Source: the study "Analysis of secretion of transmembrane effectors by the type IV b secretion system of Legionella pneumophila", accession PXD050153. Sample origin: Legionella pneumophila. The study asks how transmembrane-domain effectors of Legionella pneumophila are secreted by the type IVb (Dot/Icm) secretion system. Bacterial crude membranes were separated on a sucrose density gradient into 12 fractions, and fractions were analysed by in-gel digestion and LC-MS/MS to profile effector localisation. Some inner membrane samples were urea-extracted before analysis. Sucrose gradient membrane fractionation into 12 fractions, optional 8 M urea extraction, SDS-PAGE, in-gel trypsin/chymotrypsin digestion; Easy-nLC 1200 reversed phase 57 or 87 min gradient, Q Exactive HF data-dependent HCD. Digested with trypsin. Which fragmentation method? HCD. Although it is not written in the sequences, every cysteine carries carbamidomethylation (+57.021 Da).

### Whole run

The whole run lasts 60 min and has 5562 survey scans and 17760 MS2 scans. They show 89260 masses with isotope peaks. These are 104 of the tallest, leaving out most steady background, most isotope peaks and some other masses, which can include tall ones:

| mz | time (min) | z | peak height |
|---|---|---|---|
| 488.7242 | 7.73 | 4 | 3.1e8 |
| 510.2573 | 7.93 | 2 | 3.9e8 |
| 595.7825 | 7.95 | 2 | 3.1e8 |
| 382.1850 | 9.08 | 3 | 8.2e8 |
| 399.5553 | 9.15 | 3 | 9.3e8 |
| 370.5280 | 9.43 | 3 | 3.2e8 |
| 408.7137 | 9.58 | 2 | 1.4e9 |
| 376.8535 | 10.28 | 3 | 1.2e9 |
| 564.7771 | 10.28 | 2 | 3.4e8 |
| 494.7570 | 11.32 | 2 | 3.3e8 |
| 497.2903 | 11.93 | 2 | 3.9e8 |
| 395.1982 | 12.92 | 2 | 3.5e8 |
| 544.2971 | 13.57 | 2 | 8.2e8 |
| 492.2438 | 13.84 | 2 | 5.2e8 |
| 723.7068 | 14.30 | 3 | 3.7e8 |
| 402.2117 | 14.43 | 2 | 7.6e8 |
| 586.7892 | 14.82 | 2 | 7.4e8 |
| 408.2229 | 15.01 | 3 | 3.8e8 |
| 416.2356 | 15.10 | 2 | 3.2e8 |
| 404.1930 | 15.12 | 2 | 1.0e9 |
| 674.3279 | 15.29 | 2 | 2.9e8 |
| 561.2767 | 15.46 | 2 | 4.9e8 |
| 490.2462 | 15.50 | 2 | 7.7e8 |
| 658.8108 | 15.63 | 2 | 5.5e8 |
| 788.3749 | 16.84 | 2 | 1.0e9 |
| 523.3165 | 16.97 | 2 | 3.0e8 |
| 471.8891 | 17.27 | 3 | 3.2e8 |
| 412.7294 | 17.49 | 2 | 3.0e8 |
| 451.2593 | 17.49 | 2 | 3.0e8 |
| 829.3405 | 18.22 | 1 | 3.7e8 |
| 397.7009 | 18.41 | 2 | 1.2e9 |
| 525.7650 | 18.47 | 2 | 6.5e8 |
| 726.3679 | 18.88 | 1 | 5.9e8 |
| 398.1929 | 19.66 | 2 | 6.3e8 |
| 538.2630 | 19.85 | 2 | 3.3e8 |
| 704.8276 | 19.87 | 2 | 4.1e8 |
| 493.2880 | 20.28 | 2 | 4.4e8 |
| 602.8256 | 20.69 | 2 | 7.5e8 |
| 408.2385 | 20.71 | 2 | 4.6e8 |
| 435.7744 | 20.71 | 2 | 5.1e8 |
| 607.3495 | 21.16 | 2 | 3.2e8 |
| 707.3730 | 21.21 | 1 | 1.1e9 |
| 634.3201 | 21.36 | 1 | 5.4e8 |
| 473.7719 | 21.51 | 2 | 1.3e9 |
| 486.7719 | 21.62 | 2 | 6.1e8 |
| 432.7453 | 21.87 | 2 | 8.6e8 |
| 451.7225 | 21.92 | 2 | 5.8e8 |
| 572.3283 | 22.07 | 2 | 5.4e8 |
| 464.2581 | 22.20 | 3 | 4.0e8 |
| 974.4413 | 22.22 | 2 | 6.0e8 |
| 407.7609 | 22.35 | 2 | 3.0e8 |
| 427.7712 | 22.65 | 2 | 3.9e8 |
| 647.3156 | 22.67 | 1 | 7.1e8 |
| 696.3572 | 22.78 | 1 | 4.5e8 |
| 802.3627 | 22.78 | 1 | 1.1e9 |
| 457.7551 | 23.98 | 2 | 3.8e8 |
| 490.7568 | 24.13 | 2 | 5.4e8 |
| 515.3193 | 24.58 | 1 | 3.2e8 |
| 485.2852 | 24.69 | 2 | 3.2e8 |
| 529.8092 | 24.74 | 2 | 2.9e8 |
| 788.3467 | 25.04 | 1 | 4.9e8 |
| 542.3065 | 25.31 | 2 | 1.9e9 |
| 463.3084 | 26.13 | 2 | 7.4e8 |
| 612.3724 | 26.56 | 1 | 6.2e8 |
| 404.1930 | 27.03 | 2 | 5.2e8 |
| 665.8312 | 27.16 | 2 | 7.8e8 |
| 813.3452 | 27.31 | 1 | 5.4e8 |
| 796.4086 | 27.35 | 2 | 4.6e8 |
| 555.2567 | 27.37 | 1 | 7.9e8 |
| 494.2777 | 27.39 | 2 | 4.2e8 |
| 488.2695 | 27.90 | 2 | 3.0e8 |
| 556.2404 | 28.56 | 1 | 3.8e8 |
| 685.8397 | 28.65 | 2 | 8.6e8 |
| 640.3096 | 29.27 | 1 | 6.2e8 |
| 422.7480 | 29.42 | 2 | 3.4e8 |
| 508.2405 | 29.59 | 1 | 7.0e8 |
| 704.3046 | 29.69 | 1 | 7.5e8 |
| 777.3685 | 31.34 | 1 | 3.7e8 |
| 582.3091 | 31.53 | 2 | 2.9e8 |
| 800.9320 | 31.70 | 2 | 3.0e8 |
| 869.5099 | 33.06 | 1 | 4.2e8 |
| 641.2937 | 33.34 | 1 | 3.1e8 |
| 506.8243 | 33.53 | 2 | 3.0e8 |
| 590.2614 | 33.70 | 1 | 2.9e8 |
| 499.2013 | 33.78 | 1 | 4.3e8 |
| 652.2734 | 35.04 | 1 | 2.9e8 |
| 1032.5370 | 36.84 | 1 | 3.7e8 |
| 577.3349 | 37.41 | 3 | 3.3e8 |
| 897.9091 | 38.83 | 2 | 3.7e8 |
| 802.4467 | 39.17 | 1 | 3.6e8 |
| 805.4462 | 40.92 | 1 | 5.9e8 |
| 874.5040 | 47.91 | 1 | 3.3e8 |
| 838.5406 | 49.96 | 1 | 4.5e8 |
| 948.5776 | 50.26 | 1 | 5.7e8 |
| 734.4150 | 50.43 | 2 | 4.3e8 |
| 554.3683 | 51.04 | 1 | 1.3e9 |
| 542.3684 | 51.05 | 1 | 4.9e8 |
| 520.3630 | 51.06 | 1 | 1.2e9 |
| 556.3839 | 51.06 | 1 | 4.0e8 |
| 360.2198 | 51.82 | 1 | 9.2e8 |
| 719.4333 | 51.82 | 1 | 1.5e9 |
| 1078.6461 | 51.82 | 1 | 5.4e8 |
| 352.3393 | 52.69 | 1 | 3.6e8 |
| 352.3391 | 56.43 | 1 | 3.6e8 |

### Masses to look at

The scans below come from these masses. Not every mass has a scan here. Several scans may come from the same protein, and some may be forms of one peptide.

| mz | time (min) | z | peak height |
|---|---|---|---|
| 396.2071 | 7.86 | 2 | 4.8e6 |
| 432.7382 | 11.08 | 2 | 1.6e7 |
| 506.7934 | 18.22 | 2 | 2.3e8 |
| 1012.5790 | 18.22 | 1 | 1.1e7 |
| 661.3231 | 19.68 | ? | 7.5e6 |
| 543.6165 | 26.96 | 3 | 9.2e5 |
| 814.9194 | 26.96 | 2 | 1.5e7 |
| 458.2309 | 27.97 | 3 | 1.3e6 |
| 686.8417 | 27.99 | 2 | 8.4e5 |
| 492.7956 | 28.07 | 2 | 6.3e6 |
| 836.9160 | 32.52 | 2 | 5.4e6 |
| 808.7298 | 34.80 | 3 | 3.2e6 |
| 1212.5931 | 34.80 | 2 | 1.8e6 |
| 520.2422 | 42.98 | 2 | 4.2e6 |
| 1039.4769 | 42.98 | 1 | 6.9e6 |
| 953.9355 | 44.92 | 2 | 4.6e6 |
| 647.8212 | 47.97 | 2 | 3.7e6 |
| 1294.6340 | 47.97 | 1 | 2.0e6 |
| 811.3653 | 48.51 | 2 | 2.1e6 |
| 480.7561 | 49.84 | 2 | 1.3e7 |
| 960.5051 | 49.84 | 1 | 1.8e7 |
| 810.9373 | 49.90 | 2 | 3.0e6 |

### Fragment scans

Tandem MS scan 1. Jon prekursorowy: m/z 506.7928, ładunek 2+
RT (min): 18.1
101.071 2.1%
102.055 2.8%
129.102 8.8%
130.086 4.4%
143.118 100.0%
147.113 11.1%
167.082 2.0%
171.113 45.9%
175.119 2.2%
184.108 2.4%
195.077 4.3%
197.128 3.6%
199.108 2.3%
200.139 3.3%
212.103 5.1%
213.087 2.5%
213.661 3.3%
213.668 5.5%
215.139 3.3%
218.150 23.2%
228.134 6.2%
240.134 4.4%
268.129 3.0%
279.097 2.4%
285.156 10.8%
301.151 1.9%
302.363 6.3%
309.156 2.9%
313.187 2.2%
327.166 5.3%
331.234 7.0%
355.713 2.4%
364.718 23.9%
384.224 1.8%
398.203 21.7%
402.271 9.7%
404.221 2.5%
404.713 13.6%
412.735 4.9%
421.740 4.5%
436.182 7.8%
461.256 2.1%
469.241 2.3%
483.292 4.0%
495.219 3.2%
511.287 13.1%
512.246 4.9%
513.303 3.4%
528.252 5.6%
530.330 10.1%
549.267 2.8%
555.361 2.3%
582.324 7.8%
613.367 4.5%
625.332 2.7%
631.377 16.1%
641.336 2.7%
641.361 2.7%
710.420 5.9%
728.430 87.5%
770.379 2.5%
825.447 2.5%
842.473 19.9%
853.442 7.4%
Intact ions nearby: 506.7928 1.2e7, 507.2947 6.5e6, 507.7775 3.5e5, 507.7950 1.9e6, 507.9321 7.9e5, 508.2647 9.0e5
Candidates:
1. GLNPTQAIAK (99%)
From: Succinate dehydrogenase iron-sulfur subunit (JBJ86_08280, A0AAN5PJA6)
Explained peaks: 147.11: y1 | 218.15: y2 | 331.23: y3 | 402.27: y4 | 530.33: y5 | 631.38: y6 | 728.43: y7 | 364.72: y7(2+) | 842.47: y8 | 421.74: y8(2+) | 171.11: b2 | 285.16: b3 | 129.10: y1-18 | 130.09: y1-17 | 200.14: y2-18 | 513.30: y5-17 | 613.37: y6-18 | 710.42: y7-18 | 355.71: y7-18(2+) | 825.45: y8-17 | 412.74: y8-18(2+) | 268.13: b3-17 | 143.12: a2 | 184.11: NP-28 internal | 199.11: PT internal | 212.10: NP internal | 228.13: LN internal | 301.15: TQA internal | 309.16: PTQ-18 internal | 313.19: QAI internal | 327.17: PTQ internal | 384.22: QAIA internal | 398.20: PTQA internal | 511.29: PTQAI internal | 582.32: PTQAIA internal | 101.07: imm(Q)

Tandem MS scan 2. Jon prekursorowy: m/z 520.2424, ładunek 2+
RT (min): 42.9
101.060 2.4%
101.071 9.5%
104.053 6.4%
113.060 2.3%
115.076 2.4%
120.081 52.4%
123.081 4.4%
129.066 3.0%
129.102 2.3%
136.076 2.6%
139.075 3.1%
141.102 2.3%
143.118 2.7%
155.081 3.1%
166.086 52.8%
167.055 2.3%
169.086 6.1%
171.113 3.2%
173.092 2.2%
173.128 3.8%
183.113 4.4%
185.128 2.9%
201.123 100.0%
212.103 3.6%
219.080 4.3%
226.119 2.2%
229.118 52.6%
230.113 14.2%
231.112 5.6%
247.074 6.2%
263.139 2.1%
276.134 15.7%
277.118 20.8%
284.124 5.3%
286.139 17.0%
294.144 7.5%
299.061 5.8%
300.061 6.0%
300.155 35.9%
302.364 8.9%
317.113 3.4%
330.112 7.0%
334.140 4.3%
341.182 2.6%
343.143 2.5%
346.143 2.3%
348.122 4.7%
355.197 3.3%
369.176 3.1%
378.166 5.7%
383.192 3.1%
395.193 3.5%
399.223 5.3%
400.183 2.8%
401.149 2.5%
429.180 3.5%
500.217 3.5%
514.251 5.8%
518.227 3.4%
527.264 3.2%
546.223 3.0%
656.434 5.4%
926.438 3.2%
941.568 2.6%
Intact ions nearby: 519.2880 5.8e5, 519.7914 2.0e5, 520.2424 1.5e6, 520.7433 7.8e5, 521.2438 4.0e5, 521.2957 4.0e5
Candidates:
1. DLAVDMTQF (99%)
From: Succinate dehydrogenase iron-sulfur subunit (JBJ86_08280, A0AAN5PJA6)
Explained peaks: 166.09: y1 | 294.14: y2 | 395.19: y3 | 229.12: b2 | 300.16: b3 | 399.22: b4 | 514.25: b5 | 276.13: y2-18 | 277.12: y2-17 | 378.17: y3-17 | 201.12: a2 | 143.12: AV-28 internal | 171.11: AV internal | 185.13: LA internal | 212.10: TQ-18 internal | 219.08: DM-28 internal | 230.11: TQ internal | 247.07: DM internal | 286.14: AVD internal | 330.11: DMT-18 internal | 346.14: VDM internal | 348.12: DMT internal | 101.07: imm(Q) | 104.05: imm(M) | 120.08: imm(F)

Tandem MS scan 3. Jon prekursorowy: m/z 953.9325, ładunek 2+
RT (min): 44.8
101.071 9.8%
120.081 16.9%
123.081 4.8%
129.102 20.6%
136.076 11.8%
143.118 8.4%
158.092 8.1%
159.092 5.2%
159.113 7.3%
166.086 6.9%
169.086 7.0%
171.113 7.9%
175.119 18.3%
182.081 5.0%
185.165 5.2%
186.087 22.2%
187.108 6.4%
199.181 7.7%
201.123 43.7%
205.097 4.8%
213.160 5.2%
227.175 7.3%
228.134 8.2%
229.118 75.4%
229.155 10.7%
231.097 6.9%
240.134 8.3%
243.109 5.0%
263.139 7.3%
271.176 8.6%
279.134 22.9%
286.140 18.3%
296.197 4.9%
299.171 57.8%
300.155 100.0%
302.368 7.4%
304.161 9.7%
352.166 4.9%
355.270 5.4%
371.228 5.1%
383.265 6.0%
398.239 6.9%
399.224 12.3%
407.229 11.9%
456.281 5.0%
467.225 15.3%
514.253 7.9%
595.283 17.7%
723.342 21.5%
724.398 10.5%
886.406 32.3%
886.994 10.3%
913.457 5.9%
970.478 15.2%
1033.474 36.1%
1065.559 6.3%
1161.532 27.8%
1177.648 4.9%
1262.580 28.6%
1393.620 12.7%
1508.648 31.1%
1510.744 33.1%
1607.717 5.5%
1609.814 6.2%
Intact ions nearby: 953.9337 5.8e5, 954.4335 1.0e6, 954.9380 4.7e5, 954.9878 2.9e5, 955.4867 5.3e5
Against scan 2, the neutral mass is about 867.38 Da heavier. The peaks in common include scan 2's b2, b3, b4 and b5. Moved by the same mass: scan 2's y1 to 1033.47 (y7 here), y2 to 1161.53 (y8 here), y3 to 1262.58 (y9 here).
Candidates:
1. DLAVDMTQFYQQYER (99%)
From: Succinate dehydrogenase iron-sulfur subunit (JBJ86_08280, A0AAN5PJA6)
Explained peaks: 175.12: y1 | 304.16: y2 | 467.23: y3 | 595.28: y4 | 723.34: y5 | 886.41: y6 | 1033.47: y7 | 1161.53: y8 | 1262.58: y9 | 1393.62: y10 | 1508.65: y11 | 1607.72: y12 | 229.12: b2 | 300.16: b3 | 399.22: b4 | 514.25: b5 | 158.09: y1-17 | 201.12: a2 | 371.23: a4 | 143.12: AV-28 internal | 171.11: AV internal | 286.14: AVD internal | 101.07: imm(Q) | 120.08: imm(F) | 136.08: imm(Y)

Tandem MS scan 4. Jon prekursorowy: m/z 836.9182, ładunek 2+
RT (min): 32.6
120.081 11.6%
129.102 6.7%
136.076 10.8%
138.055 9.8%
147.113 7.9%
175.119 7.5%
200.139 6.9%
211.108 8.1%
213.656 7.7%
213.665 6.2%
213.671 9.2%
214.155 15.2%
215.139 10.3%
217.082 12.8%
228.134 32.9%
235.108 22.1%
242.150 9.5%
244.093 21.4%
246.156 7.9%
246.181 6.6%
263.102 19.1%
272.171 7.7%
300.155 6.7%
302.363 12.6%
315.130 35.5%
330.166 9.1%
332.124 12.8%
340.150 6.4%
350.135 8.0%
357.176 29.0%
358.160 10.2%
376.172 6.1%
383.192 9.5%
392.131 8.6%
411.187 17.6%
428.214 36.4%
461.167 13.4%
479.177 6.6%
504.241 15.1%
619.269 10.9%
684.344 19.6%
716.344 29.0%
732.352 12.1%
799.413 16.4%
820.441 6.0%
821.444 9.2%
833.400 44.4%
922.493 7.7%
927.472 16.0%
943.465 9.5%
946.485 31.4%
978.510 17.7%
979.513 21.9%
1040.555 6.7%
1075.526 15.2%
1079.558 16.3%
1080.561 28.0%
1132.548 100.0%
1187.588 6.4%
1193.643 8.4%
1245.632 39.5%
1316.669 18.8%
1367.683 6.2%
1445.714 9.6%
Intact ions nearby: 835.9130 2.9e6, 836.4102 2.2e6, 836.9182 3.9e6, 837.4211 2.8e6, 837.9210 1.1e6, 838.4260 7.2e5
Candidates:
1. INEALGEITLDEEAR (90%)
From: UDP-N-acetylmuramyl peptide synthase (JBK99_04235, A0AAN5Q2J9)
Explained peaks: 175.12: y1 | 246.16: y2 | 504.24: y4 | 619.27: y5 | 732.35: y6 | 833.40: y7 | 946.49: y8 | 1075.53: y9 | 1132.55: y10 | 1245.63: y11 | 1316.67: y12 | 1445.71: y13 | 228.13: b2 | 357.18: b3 | 428.21: b4 | 211.11: b2-17 | 340.15: b3-17 | 411.19: b4-17 | 200.14: a2 | 215.14: IT internal | 242.15: ALG internal | 244.09: NE internal | 300.16: LGE internal | 315.13: NEA internal | 330.17: TLD internal | 358.16: LDE internal
Looks chimeric with: DFSELTGTSSTADIVK (2+), giving 147.11: y1 | 246.18: y2 | 263.10: b2 | 350.14: b3 | 479.18: b4 | 820.44: y8 | 978.51: y10 | 1079.56: y11

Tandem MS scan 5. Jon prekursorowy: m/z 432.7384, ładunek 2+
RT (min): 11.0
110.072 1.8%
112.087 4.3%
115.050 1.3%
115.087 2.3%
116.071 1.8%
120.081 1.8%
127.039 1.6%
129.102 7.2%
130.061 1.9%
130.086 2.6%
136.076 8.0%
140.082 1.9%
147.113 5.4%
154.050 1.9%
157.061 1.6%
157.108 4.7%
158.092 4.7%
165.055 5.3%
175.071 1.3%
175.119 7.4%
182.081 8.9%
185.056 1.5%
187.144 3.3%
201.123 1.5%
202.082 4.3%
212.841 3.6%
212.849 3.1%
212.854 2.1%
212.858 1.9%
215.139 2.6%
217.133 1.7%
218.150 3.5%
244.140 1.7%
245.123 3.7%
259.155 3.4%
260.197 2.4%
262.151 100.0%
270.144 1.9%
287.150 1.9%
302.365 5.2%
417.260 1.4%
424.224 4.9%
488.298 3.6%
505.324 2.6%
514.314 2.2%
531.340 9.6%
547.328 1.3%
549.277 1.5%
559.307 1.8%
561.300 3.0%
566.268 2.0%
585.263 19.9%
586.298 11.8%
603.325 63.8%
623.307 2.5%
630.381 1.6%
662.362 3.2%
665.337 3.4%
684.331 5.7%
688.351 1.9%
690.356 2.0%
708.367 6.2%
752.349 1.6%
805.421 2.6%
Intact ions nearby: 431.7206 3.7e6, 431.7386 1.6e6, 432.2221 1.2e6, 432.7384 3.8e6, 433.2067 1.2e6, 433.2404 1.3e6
Candidates:
1. RFLADSR (99%)
From: Succinate dehydrogenase iron-sulfur subunit (JBJ86_08280, A0AAN5PJA6)
Explained peaks: 175.12: y1 | 262.15: y2 | 561.30: y5 | 708.37: y6 | 417.26: b3 | 488.30: b4 | 603.33: b5 | 690.36: b6 | 157.11: y1-18 | 158.09: y1-17 | 244.14: y2-18 | 245.12: y2-17 | 287.15: b2-17 | 586.30: b5-17 | 662.36: a6 | 424.22: prec-17(2+) | 112.09: imm(R-17) | 120.08: imm(F)

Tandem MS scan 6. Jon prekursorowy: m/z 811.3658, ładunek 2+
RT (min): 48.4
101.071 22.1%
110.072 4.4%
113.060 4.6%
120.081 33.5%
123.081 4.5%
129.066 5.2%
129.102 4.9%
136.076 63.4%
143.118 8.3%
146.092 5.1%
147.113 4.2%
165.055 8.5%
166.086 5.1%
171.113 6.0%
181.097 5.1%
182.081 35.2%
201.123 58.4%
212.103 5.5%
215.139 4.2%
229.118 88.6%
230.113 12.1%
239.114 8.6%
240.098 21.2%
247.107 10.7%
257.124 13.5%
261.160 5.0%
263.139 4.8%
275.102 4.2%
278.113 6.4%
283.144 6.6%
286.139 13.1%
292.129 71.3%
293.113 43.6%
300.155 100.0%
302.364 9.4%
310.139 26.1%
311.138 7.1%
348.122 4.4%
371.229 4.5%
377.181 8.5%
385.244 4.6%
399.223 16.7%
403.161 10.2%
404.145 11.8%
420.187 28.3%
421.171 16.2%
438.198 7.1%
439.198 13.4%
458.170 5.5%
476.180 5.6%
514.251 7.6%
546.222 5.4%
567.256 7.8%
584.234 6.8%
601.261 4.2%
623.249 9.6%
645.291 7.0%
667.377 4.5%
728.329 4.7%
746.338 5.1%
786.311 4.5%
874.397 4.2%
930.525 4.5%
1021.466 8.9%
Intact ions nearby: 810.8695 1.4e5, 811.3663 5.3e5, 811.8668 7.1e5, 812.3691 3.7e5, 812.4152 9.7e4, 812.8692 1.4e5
Against scan 3, this peptide measures about 285.13 Da lighter. Shared peaks include scan 3's b2, b3, b4 and b5. Shifted by that mass: that scan's y5 to 438.20 (y3 here), y6 to 601.26 (y4 here).
Candidates:
1. DLAVDMTQFYQQY (99%)
From: Succinate dehydrogenase iron-sulfur subunit (JBJ86_08280, A0AAN5PJA6)
Explained peaks: 182.08: y1 | 310.14: y2 | 438.20: y3 | 601.26: y4 | 229.12: b2 | 300.16: b3 | 399.22: b4 | 514.25: b5 | 645.29: b6 | 746.34: b7 | 874.40: b8 | 1021.47: b9 | 292.13: y2-18 | 293.11: y2-17 | 420.19: y3-18 | 421.17: y3-17 | 584.23: y4-17 | 728.33: b7-18 | 201.12: a2 | 371.23: a4 | 143.12: AV-28 internal | 171.11: AV internal | 212.10: TQ-18 internal | 230.11: TQ internal | 257.12: QQ internal | 283.14: FY-28 internal | 286.14: AVD internal | 311.14: FY internal | 348.12: DMT internal | 377.18: TQF internal | 439.20: QFY internal | 476.18: DMTQ internal | 567.26: QFYQ internal | 101.07: imm(Q) | 120.08: imm(F) | 136.08: imm(Y)

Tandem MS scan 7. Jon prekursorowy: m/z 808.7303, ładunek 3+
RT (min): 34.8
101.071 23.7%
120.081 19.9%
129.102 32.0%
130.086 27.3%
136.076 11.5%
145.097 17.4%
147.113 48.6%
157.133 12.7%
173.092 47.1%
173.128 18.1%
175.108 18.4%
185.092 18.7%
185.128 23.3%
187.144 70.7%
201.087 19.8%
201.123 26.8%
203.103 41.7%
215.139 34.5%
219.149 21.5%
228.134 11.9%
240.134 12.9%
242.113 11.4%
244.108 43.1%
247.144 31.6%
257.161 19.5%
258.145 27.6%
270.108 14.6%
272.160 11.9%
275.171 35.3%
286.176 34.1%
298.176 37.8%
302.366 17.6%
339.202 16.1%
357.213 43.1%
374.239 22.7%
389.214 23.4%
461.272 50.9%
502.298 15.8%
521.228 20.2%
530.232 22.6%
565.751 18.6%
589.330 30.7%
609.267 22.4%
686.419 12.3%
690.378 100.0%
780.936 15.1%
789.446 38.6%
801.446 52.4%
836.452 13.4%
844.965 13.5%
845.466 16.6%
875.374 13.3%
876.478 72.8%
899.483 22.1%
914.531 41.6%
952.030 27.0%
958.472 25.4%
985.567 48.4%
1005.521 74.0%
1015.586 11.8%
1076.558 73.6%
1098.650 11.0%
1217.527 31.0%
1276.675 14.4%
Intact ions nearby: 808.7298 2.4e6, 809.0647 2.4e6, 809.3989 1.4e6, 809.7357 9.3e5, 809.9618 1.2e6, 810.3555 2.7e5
Candidates:
1. TTISNDAGDTTASLAESVTQSVQK (99%)
From: Putative Fis-like DNA-binding protein (fis_1, A0A0C9PC59)
Explained peaks: 147.11: y1 | 275.17: y2 | 374.24: y3 | 461.27: y4 | 589.33: y5 | 690.38: y6 | 789.45: y7 | 876.48: y8 | 1005.52: y9 | 1076.56: y10 | 1276.68: y12 | 203.10: b2 | 875.37: b9 | 129.10: y1-18 | 130.09: y1-17 | 257.16: y2-18 | 258.15: y2-17 | 357.21: y3-17 | 185.09: b2-18 | 298.18: b3-18 | 1217.53: b13-18 | 175.11: a2 | 145.10: TA-28 internal | 157.13: LA-28 internal | 173.09: TA internal | 173.13: IS-28 internal | 185.13: LA internal | 187.14: TI-28 internal | 201.09: AE internal | 201.12: IS internal | 215.14: TI internal | 228.13: VQ internal | 272.16: ASL internal | 101.07: imm(Q)

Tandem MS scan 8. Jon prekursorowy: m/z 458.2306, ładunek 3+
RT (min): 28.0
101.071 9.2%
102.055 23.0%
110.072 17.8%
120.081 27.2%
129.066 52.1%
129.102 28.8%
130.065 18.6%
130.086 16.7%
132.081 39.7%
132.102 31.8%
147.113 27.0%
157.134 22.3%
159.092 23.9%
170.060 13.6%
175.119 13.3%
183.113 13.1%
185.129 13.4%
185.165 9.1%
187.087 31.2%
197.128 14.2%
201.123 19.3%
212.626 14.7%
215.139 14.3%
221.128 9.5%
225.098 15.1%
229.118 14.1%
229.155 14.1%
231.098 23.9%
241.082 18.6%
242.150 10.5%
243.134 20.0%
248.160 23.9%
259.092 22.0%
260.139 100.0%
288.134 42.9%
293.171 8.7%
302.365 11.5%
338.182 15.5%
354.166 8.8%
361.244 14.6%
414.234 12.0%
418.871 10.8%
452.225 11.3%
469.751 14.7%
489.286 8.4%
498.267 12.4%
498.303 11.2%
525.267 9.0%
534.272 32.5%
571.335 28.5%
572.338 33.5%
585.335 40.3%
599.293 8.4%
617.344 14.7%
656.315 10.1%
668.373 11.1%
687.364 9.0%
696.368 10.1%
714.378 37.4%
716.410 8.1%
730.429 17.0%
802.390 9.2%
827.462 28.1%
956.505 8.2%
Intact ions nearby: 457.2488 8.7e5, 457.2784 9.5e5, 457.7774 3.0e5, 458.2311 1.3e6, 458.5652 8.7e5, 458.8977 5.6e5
Candidates:
1. TWEELESHLTK (99%)
From: UDP-N-acetylmuramyl peptide synthase (JBK99_04235, A0AAN5Q2J9)
Explained peaks: 147.11: y1 | 248.16: y2 | 361.24: y3 | 498.30: y4 | 585.34: y5 | 293.17: y5(2+) | 714.38: y6 | 827.46: y7 | 414.23: y7(2+) | 956.51: y8 | 288.13: b2 | 129.10: y1-18 | 130.09: y1-17 | 696.37: y6-18 | 469.75: y8-18(2+) | 534.27: y9-18(2+) | 260.14: a2 | 452.23: prec-18(3+) | 338.18: SHL internal | 102.06: imm(E) | 110.07: imm(H) | 159.09: imm(W)

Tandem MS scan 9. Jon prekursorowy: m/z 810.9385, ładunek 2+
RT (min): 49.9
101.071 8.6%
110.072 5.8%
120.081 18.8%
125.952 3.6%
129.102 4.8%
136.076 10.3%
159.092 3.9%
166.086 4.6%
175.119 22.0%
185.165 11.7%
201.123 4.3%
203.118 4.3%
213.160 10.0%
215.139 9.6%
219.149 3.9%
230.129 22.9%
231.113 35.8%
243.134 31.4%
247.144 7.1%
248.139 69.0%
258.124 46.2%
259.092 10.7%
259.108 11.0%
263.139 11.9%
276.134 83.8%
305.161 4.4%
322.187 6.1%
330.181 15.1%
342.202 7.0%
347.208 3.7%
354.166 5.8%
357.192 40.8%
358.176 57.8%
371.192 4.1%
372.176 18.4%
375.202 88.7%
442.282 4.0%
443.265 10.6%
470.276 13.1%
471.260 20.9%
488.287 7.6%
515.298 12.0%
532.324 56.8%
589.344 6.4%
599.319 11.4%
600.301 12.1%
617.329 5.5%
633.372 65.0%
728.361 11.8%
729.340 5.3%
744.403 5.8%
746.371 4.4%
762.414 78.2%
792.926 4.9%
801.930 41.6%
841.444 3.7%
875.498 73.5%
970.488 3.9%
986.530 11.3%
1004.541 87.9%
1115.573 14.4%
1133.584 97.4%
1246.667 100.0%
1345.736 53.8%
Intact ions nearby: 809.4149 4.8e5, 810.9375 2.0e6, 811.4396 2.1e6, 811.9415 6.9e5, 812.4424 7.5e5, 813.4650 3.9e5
Candidates:
1. QFVLEEIETPLFR (99%)
From: Putative Fis-like DNA-binding protein (fis_1, A0A0C9PC59)
Explained peaks: 175.12: y1 | 322.19: y2 | 532.32: y4 | 633.37: y5 | 762.41: y6 | 875.50: y7 | 1004.54: y8 | 1133.58: y9 | 1246.67: y10 | 1345.74: y11 | 276.13: b2 | 375.20: b3 | 488.29: b4 | 617.33: b5 | 746.37: b6 | 305.16: y2-17 | 515.30: y4-17 | 744.40: y6-18 | 986.53: y8-18 | 1115.57: y9-18 | 258.12: b2-18 | 259.11: b2-17 | 357.19: b3-18 | 358.18: b3-17 | 470.28: b4-18 | 471.26: b4-17 | 599.32: b5-18 | 600.30: b5-17 | 728.36: b6-18 | 729.34: b6-17 | 841.44: b7-18 | 970.49: b8-18 | 101.07: a1 | 248.14: a2 | 347.21: a3 | 801.93: prec-18(2+) | 185.17: VL-28 internal | 213.16: VL internal | 215.14: LE-28 internal | 219.15: FV-28 internal | 243.13: LE internal | 247.14: FV internal | 259.09: EE internal | 342.20: VLE internal | 354.17: LEE-18 internal | 372.18: LEE internal | 120.08: imm(F)

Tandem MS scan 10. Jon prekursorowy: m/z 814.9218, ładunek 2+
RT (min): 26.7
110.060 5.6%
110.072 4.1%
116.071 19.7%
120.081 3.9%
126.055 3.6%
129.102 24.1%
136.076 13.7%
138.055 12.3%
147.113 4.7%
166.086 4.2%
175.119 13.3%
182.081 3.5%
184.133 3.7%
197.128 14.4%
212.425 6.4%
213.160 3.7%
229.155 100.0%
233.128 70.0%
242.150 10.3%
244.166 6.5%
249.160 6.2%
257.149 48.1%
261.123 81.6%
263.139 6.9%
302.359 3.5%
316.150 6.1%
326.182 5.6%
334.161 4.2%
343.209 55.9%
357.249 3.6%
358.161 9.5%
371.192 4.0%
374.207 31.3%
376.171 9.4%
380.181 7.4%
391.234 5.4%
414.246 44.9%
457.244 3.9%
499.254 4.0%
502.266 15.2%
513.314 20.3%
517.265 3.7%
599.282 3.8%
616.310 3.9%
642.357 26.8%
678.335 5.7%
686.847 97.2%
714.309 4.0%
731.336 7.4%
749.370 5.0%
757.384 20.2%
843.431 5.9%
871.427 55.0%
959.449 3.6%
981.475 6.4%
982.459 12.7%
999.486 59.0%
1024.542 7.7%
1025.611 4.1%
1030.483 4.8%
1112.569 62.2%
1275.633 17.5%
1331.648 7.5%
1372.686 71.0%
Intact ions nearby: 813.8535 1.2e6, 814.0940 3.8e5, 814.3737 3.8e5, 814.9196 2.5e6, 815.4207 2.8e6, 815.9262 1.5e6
Candidates:
1. IE[Methyl]PYLQNDEVAPAR (90%)
From: Succinate dehydrogenase iron-sulfur subunit (JBJ86_08280, A0AAN5PJA6)
Explained peaks: 175.12: y1 | 343.21: y3 | 414.25: y4 | 513.31: y5 | 642.36: y6 | 757.38: y7 | 871.43: y8 | 999.49: y9 | 1112.57: y10 | 1275.63: y11 | 1372.69: y12 | 686.85: y12(2+) | 257.15: b2 | 517.27: b4 | 326.18: y3-17 | 981.48: y9-18 | 982.46: y9-17 | 678.34: y12-17(2+) | 749.37: y13-18(2+) | 499.25: b4-18 | 229.16: a2 | 233.13: PY-28 internal | 242.15: LQ internal | 261.12: PY internal | 374.21: PYL internal | 502.27: PYLQ internal | 616.31: PYLQN internal | 731.34: PYLQND internal | 136.08: imm(Y)

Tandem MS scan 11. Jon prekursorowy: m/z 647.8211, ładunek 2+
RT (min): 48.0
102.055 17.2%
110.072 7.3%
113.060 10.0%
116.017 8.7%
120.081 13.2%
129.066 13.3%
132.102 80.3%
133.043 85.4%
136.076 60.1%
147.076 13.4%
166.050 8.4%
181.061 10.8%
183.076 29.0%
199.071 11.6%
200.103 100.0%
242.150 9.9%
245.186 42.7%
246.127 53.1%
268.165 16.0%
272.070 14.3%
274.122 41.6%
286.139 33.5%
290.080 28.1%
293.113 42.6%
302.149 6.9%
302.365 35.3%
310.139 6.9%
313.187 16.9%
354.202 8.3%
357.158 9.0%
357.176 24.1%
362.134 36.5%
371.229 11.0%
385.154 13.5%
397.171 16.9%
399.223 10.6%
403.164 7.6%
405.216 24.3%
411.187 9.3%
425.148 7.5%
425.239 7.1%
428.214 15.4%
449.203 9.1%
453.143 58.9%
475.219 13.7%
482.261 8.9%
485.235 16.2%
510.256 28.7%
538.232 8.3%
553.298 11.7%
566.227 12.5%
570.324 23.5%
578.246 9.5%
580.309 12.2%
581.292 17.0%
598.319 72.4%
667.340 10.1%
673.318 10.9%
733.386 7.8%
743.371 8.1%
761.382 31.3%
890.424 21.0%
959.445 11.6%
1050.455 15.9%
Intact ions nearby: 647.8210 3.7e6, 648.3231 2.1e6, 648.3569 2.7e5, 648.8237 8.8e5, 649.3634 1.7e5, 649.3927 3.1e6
Candidates:
1. AQLDGLYECIL (99%)
From: Succinate dehydrogenase iron-sulfur subunit (JBJ86_08280, A0AAN5PJA6)
Explained peaks: 132.10: y1 | 245.19: y2 | 405.22: y3 | 200.10: b2 | 313.19: b3 | 428.21: b4 | 485.24: b5 | 598.32: b6 | 761.38: b7 | 890.42: b8 | 1050.46: b9 | 183.08: b2-17 | 411.19: b4-17 | 580.31: b6-18 | 581.29: b6-17 | 743.37: b7-18 | 570.32: a6 | 733.39: a7 | 286.14: LDG internal | 357.18: QLD internal | 385.15: ECI-18 internal | 399.22: LDGL internal | 403.16: ECI internal | 449.20: DGLY internal | 453.14: YEC internal | 566.23: LYEC internal | 102.06: imm(E) | 133.04: imm(C(cam)) | 136.08: imm(Y)

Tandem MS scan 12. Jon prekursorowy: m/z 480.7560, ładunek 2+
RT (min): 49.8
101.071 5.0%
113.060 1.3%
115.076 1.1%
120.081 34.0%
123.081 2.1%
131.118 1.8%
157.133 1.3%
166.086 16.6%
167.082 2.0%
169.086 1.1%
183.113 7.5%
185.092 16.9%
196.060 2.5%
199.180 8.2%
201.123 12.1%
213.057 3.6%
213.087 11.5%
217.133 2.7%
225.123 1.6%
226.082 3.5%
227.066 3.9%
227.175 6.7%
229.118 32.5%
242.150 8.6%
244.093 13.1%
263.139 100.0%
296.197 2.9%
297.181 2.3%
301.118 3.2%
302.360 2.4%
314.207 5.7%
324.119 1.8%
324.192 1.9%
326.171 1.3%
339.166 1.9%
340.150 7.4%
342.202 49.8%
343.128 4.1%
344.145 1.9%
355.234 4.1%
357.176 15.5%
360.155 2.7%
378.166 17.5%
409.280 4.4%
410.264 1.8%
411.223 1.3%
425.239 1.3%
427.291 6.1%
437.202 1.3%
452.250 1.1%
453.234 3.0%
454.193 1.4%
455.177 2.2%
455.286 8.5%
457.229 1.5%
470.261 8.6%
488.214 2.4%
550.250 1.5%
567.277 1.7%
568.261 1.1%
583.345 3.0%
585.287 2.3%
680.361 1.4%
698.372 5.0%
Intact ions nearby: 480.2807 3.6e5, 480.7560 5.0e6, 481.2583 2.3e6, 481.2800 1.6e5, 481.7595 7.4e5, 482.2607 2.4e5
Candidates:
1. LDLLQDPF (99%)
From: Succinate dehydrogenase iron-sulfur subunit (JBJ86_08280, A0AAN5PJA6)
Explained peaks: 166.09: y1 | 263.14: y2 | 378.17: y3 | 229.12: b2 | 342.20: b3 | 455.29: b4 | 583.35: b5 | 698.37: b6 | 360.16: y3-18 | 488.21: y4-18 | 324.19: b3-18 | 680.36: b6-18 | 201.12: a2 | 314.21: a3 | 427.29: a4 | 185.09: DP-28 internal | 199.18: LL-28 internal | 213.09: DP internal | 227.18: LL internal | 242.15: LQ internal | 244.09: QD internal | 355.23: LLQ internal | 357.18: LQD internal | 470.26: DLLQ internal | 101.07: imm(Q) | 120.08: imm(F)

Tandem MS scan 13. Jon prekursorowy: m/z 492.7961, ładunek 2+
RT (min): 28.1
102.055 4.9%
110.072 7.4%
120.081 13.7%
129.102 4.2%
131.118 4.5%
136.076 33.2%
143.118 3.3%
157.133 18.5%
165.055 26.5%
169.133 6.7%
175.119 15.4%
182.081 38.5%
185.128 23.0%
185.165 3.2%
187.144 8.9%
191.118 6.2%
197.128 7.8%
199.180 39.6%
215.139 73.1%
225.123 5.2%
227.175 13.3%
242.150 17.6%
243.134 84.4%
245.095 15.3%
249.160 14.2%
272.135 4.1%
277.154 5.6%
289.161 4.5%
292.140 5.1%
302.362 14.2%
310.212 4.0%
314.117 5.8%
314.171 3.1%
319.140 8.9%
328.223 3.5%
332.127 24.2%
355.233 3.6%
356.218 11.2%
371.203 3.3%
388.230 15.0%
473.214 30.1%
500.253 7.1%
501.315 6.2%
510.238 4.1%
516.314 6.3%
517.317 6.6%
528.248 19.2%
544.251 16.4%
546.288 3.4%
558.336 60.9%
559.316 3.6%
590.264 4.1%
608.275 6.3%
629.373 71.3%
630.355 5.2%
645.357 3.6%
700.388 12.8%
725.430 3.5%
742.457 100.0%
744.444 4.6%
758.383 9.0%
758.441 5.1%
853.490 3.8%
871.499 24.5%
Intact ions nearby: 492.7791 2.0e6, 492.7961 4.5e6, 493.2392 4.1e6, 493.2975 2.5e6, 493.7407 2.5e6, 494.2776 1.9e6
Candidates:
1. LELLNLNR (75%)
From: LigA, interaptin (O6C86_09885, A0AAP3MDJ2), if the peptide is right
Explained peaks: 175.12: y1 | 289.16: y2 | 629.37: y5 | 742.46: y6 | 871.50: y7 | 243.13: b2 | 356.22: b3 | 272.14: y2-17 | 725.43: y6-17 | 853.49: y7-18 | 225.12: b2-18 | 215.14: a2 | 328.22: a3 | 102.06: imm(E)

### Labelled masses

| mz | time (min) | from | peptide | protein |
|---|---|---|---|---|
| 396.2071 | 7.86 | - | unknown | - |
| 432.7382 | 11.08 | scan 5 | RFLADSR | Succinate dehydrogenase iron-sulfur subunit (A0AAN5PJA6) |
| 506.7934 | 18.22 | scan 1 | GLNPTQAIAK | Succinate dehydrogenase iron-sulfur subunit (A0AAN5PJA6) |
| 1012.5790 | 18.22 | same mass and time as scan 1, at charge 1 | GLNPTQAIAK | Succinate dehydrogenase iron-sulfur subunit (A0AAN5PJA6) |
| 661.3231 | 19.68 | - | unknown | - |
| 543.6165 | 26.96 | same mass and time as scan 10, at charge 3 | IE[Methyl]PYLQNDEVAPAR | Succinate dehydrogenase iron-sulfur subunit (A0AAN5PJA6) |
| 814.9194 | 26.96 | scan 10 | IE[Methyl]PYLQNDEVAPAR | Succinate dehydrogenase iron-sulfur subunit (A0AAN5PJA6) |
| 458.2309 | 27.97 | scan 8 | TWEELESHLTK | UDP-N-acetylmuramyl peptide synthase (A0AAN5Q2J9) |
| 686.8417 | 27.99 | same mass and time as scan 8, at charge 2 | TWEELESHLTK | UDP-N-acetylmuramyl peptide synthase (A0AAN5Q2J9) |
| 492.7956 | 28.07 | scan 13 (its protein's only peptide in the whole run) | LELLNLNR (uncertain) | LigA, interaptin (A0AAP3MDJ2), if the peptide is right (rests on one peptide) |
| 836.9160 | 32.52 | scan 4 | INEALGEITLDEEAR | UDP-N-acetylmuramyl peptide synthase (A0AAN5Q2J9) |
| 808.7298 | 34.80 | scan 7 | TTISNDAGDTTASLAESVTQSVQK | Putative Fis-like DNA-binding protein (A0A0C9PC59) |
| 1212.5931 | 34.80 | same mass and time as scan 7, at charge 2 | TTISNDAGDTTASLAESVTQSVQK | Putative Fis-like DNA-binding protein (A0A0C9PC59) |
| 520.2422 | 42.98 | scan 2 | DLAVDMTQF | Succinate dehydrogenase iron-sulfur subunit (A0AAN5PJA6) |
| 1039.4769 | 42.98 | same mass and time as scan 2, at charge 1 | DLAVDMTQF | Succinate dehydrogenase iron-sulfur subunit (A0AAN5PJA6) |
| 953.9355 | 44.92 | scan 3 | DLAVDMTQFYQQYER | Succinate dehydrogenase iron-sulfur subunit (A0AAN5PJA6) |
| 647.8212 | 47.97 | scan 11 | AQLDGLYECIL | Succinate dehydrogenase iron-sulfur subunit (A0AAN5PJA6) |
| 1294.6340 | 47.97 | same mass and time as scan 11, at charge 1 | AQLDGLYECIL | Succinate dehydrogenase iron-sulfur subunit (A0AAN5PJA6) |
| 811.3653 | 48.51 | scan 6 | DLAVDMTQFYQQY | Succinate dehydrogenase iron-sulfur subunit (A0AAN5PJA6) |
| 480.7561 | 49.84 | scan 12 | LDLLQDPF | Succinate dehydrogenase iron-sulfur subunit (A0AAN5PJA6) |
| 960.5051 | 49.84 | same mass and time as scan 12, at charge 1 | LDLLQDPF | Succinate dehydrogenase iron-sulfur subunit (A0AAN5PJA6) |
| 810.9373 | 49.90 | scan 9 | QFVLEEIETPLFR | Putative Fis-like DNA-binding protein (A0A0C9PC59) |

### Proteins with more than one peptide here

- Scans 1, 2, 3, 5, 6, 10, 11 and 12: 8 peptides of Succinate dehydrogenase iron-sulfur subunit (JBJ86_08280, A0AAN5PJA6). These scans cover residues 105-133, 143-153, 182-188, 196-203 and 221-230 of its 240 residues.
- Scans 4 and 8: 2 peptides of UDP-N-acetylmuramyl peptide synthase (JBK99_04235, A0AAN5Q2J9). These scans cover residues 104-114 and 176-190 of its 342 residues.
- Scans 7 and 9: 2 peptides of Putative Fis-like DNA-binding protein (fis_1, A0A0C9PC59). These scans cover residues 2-25 and 40-52 of its 93 residues.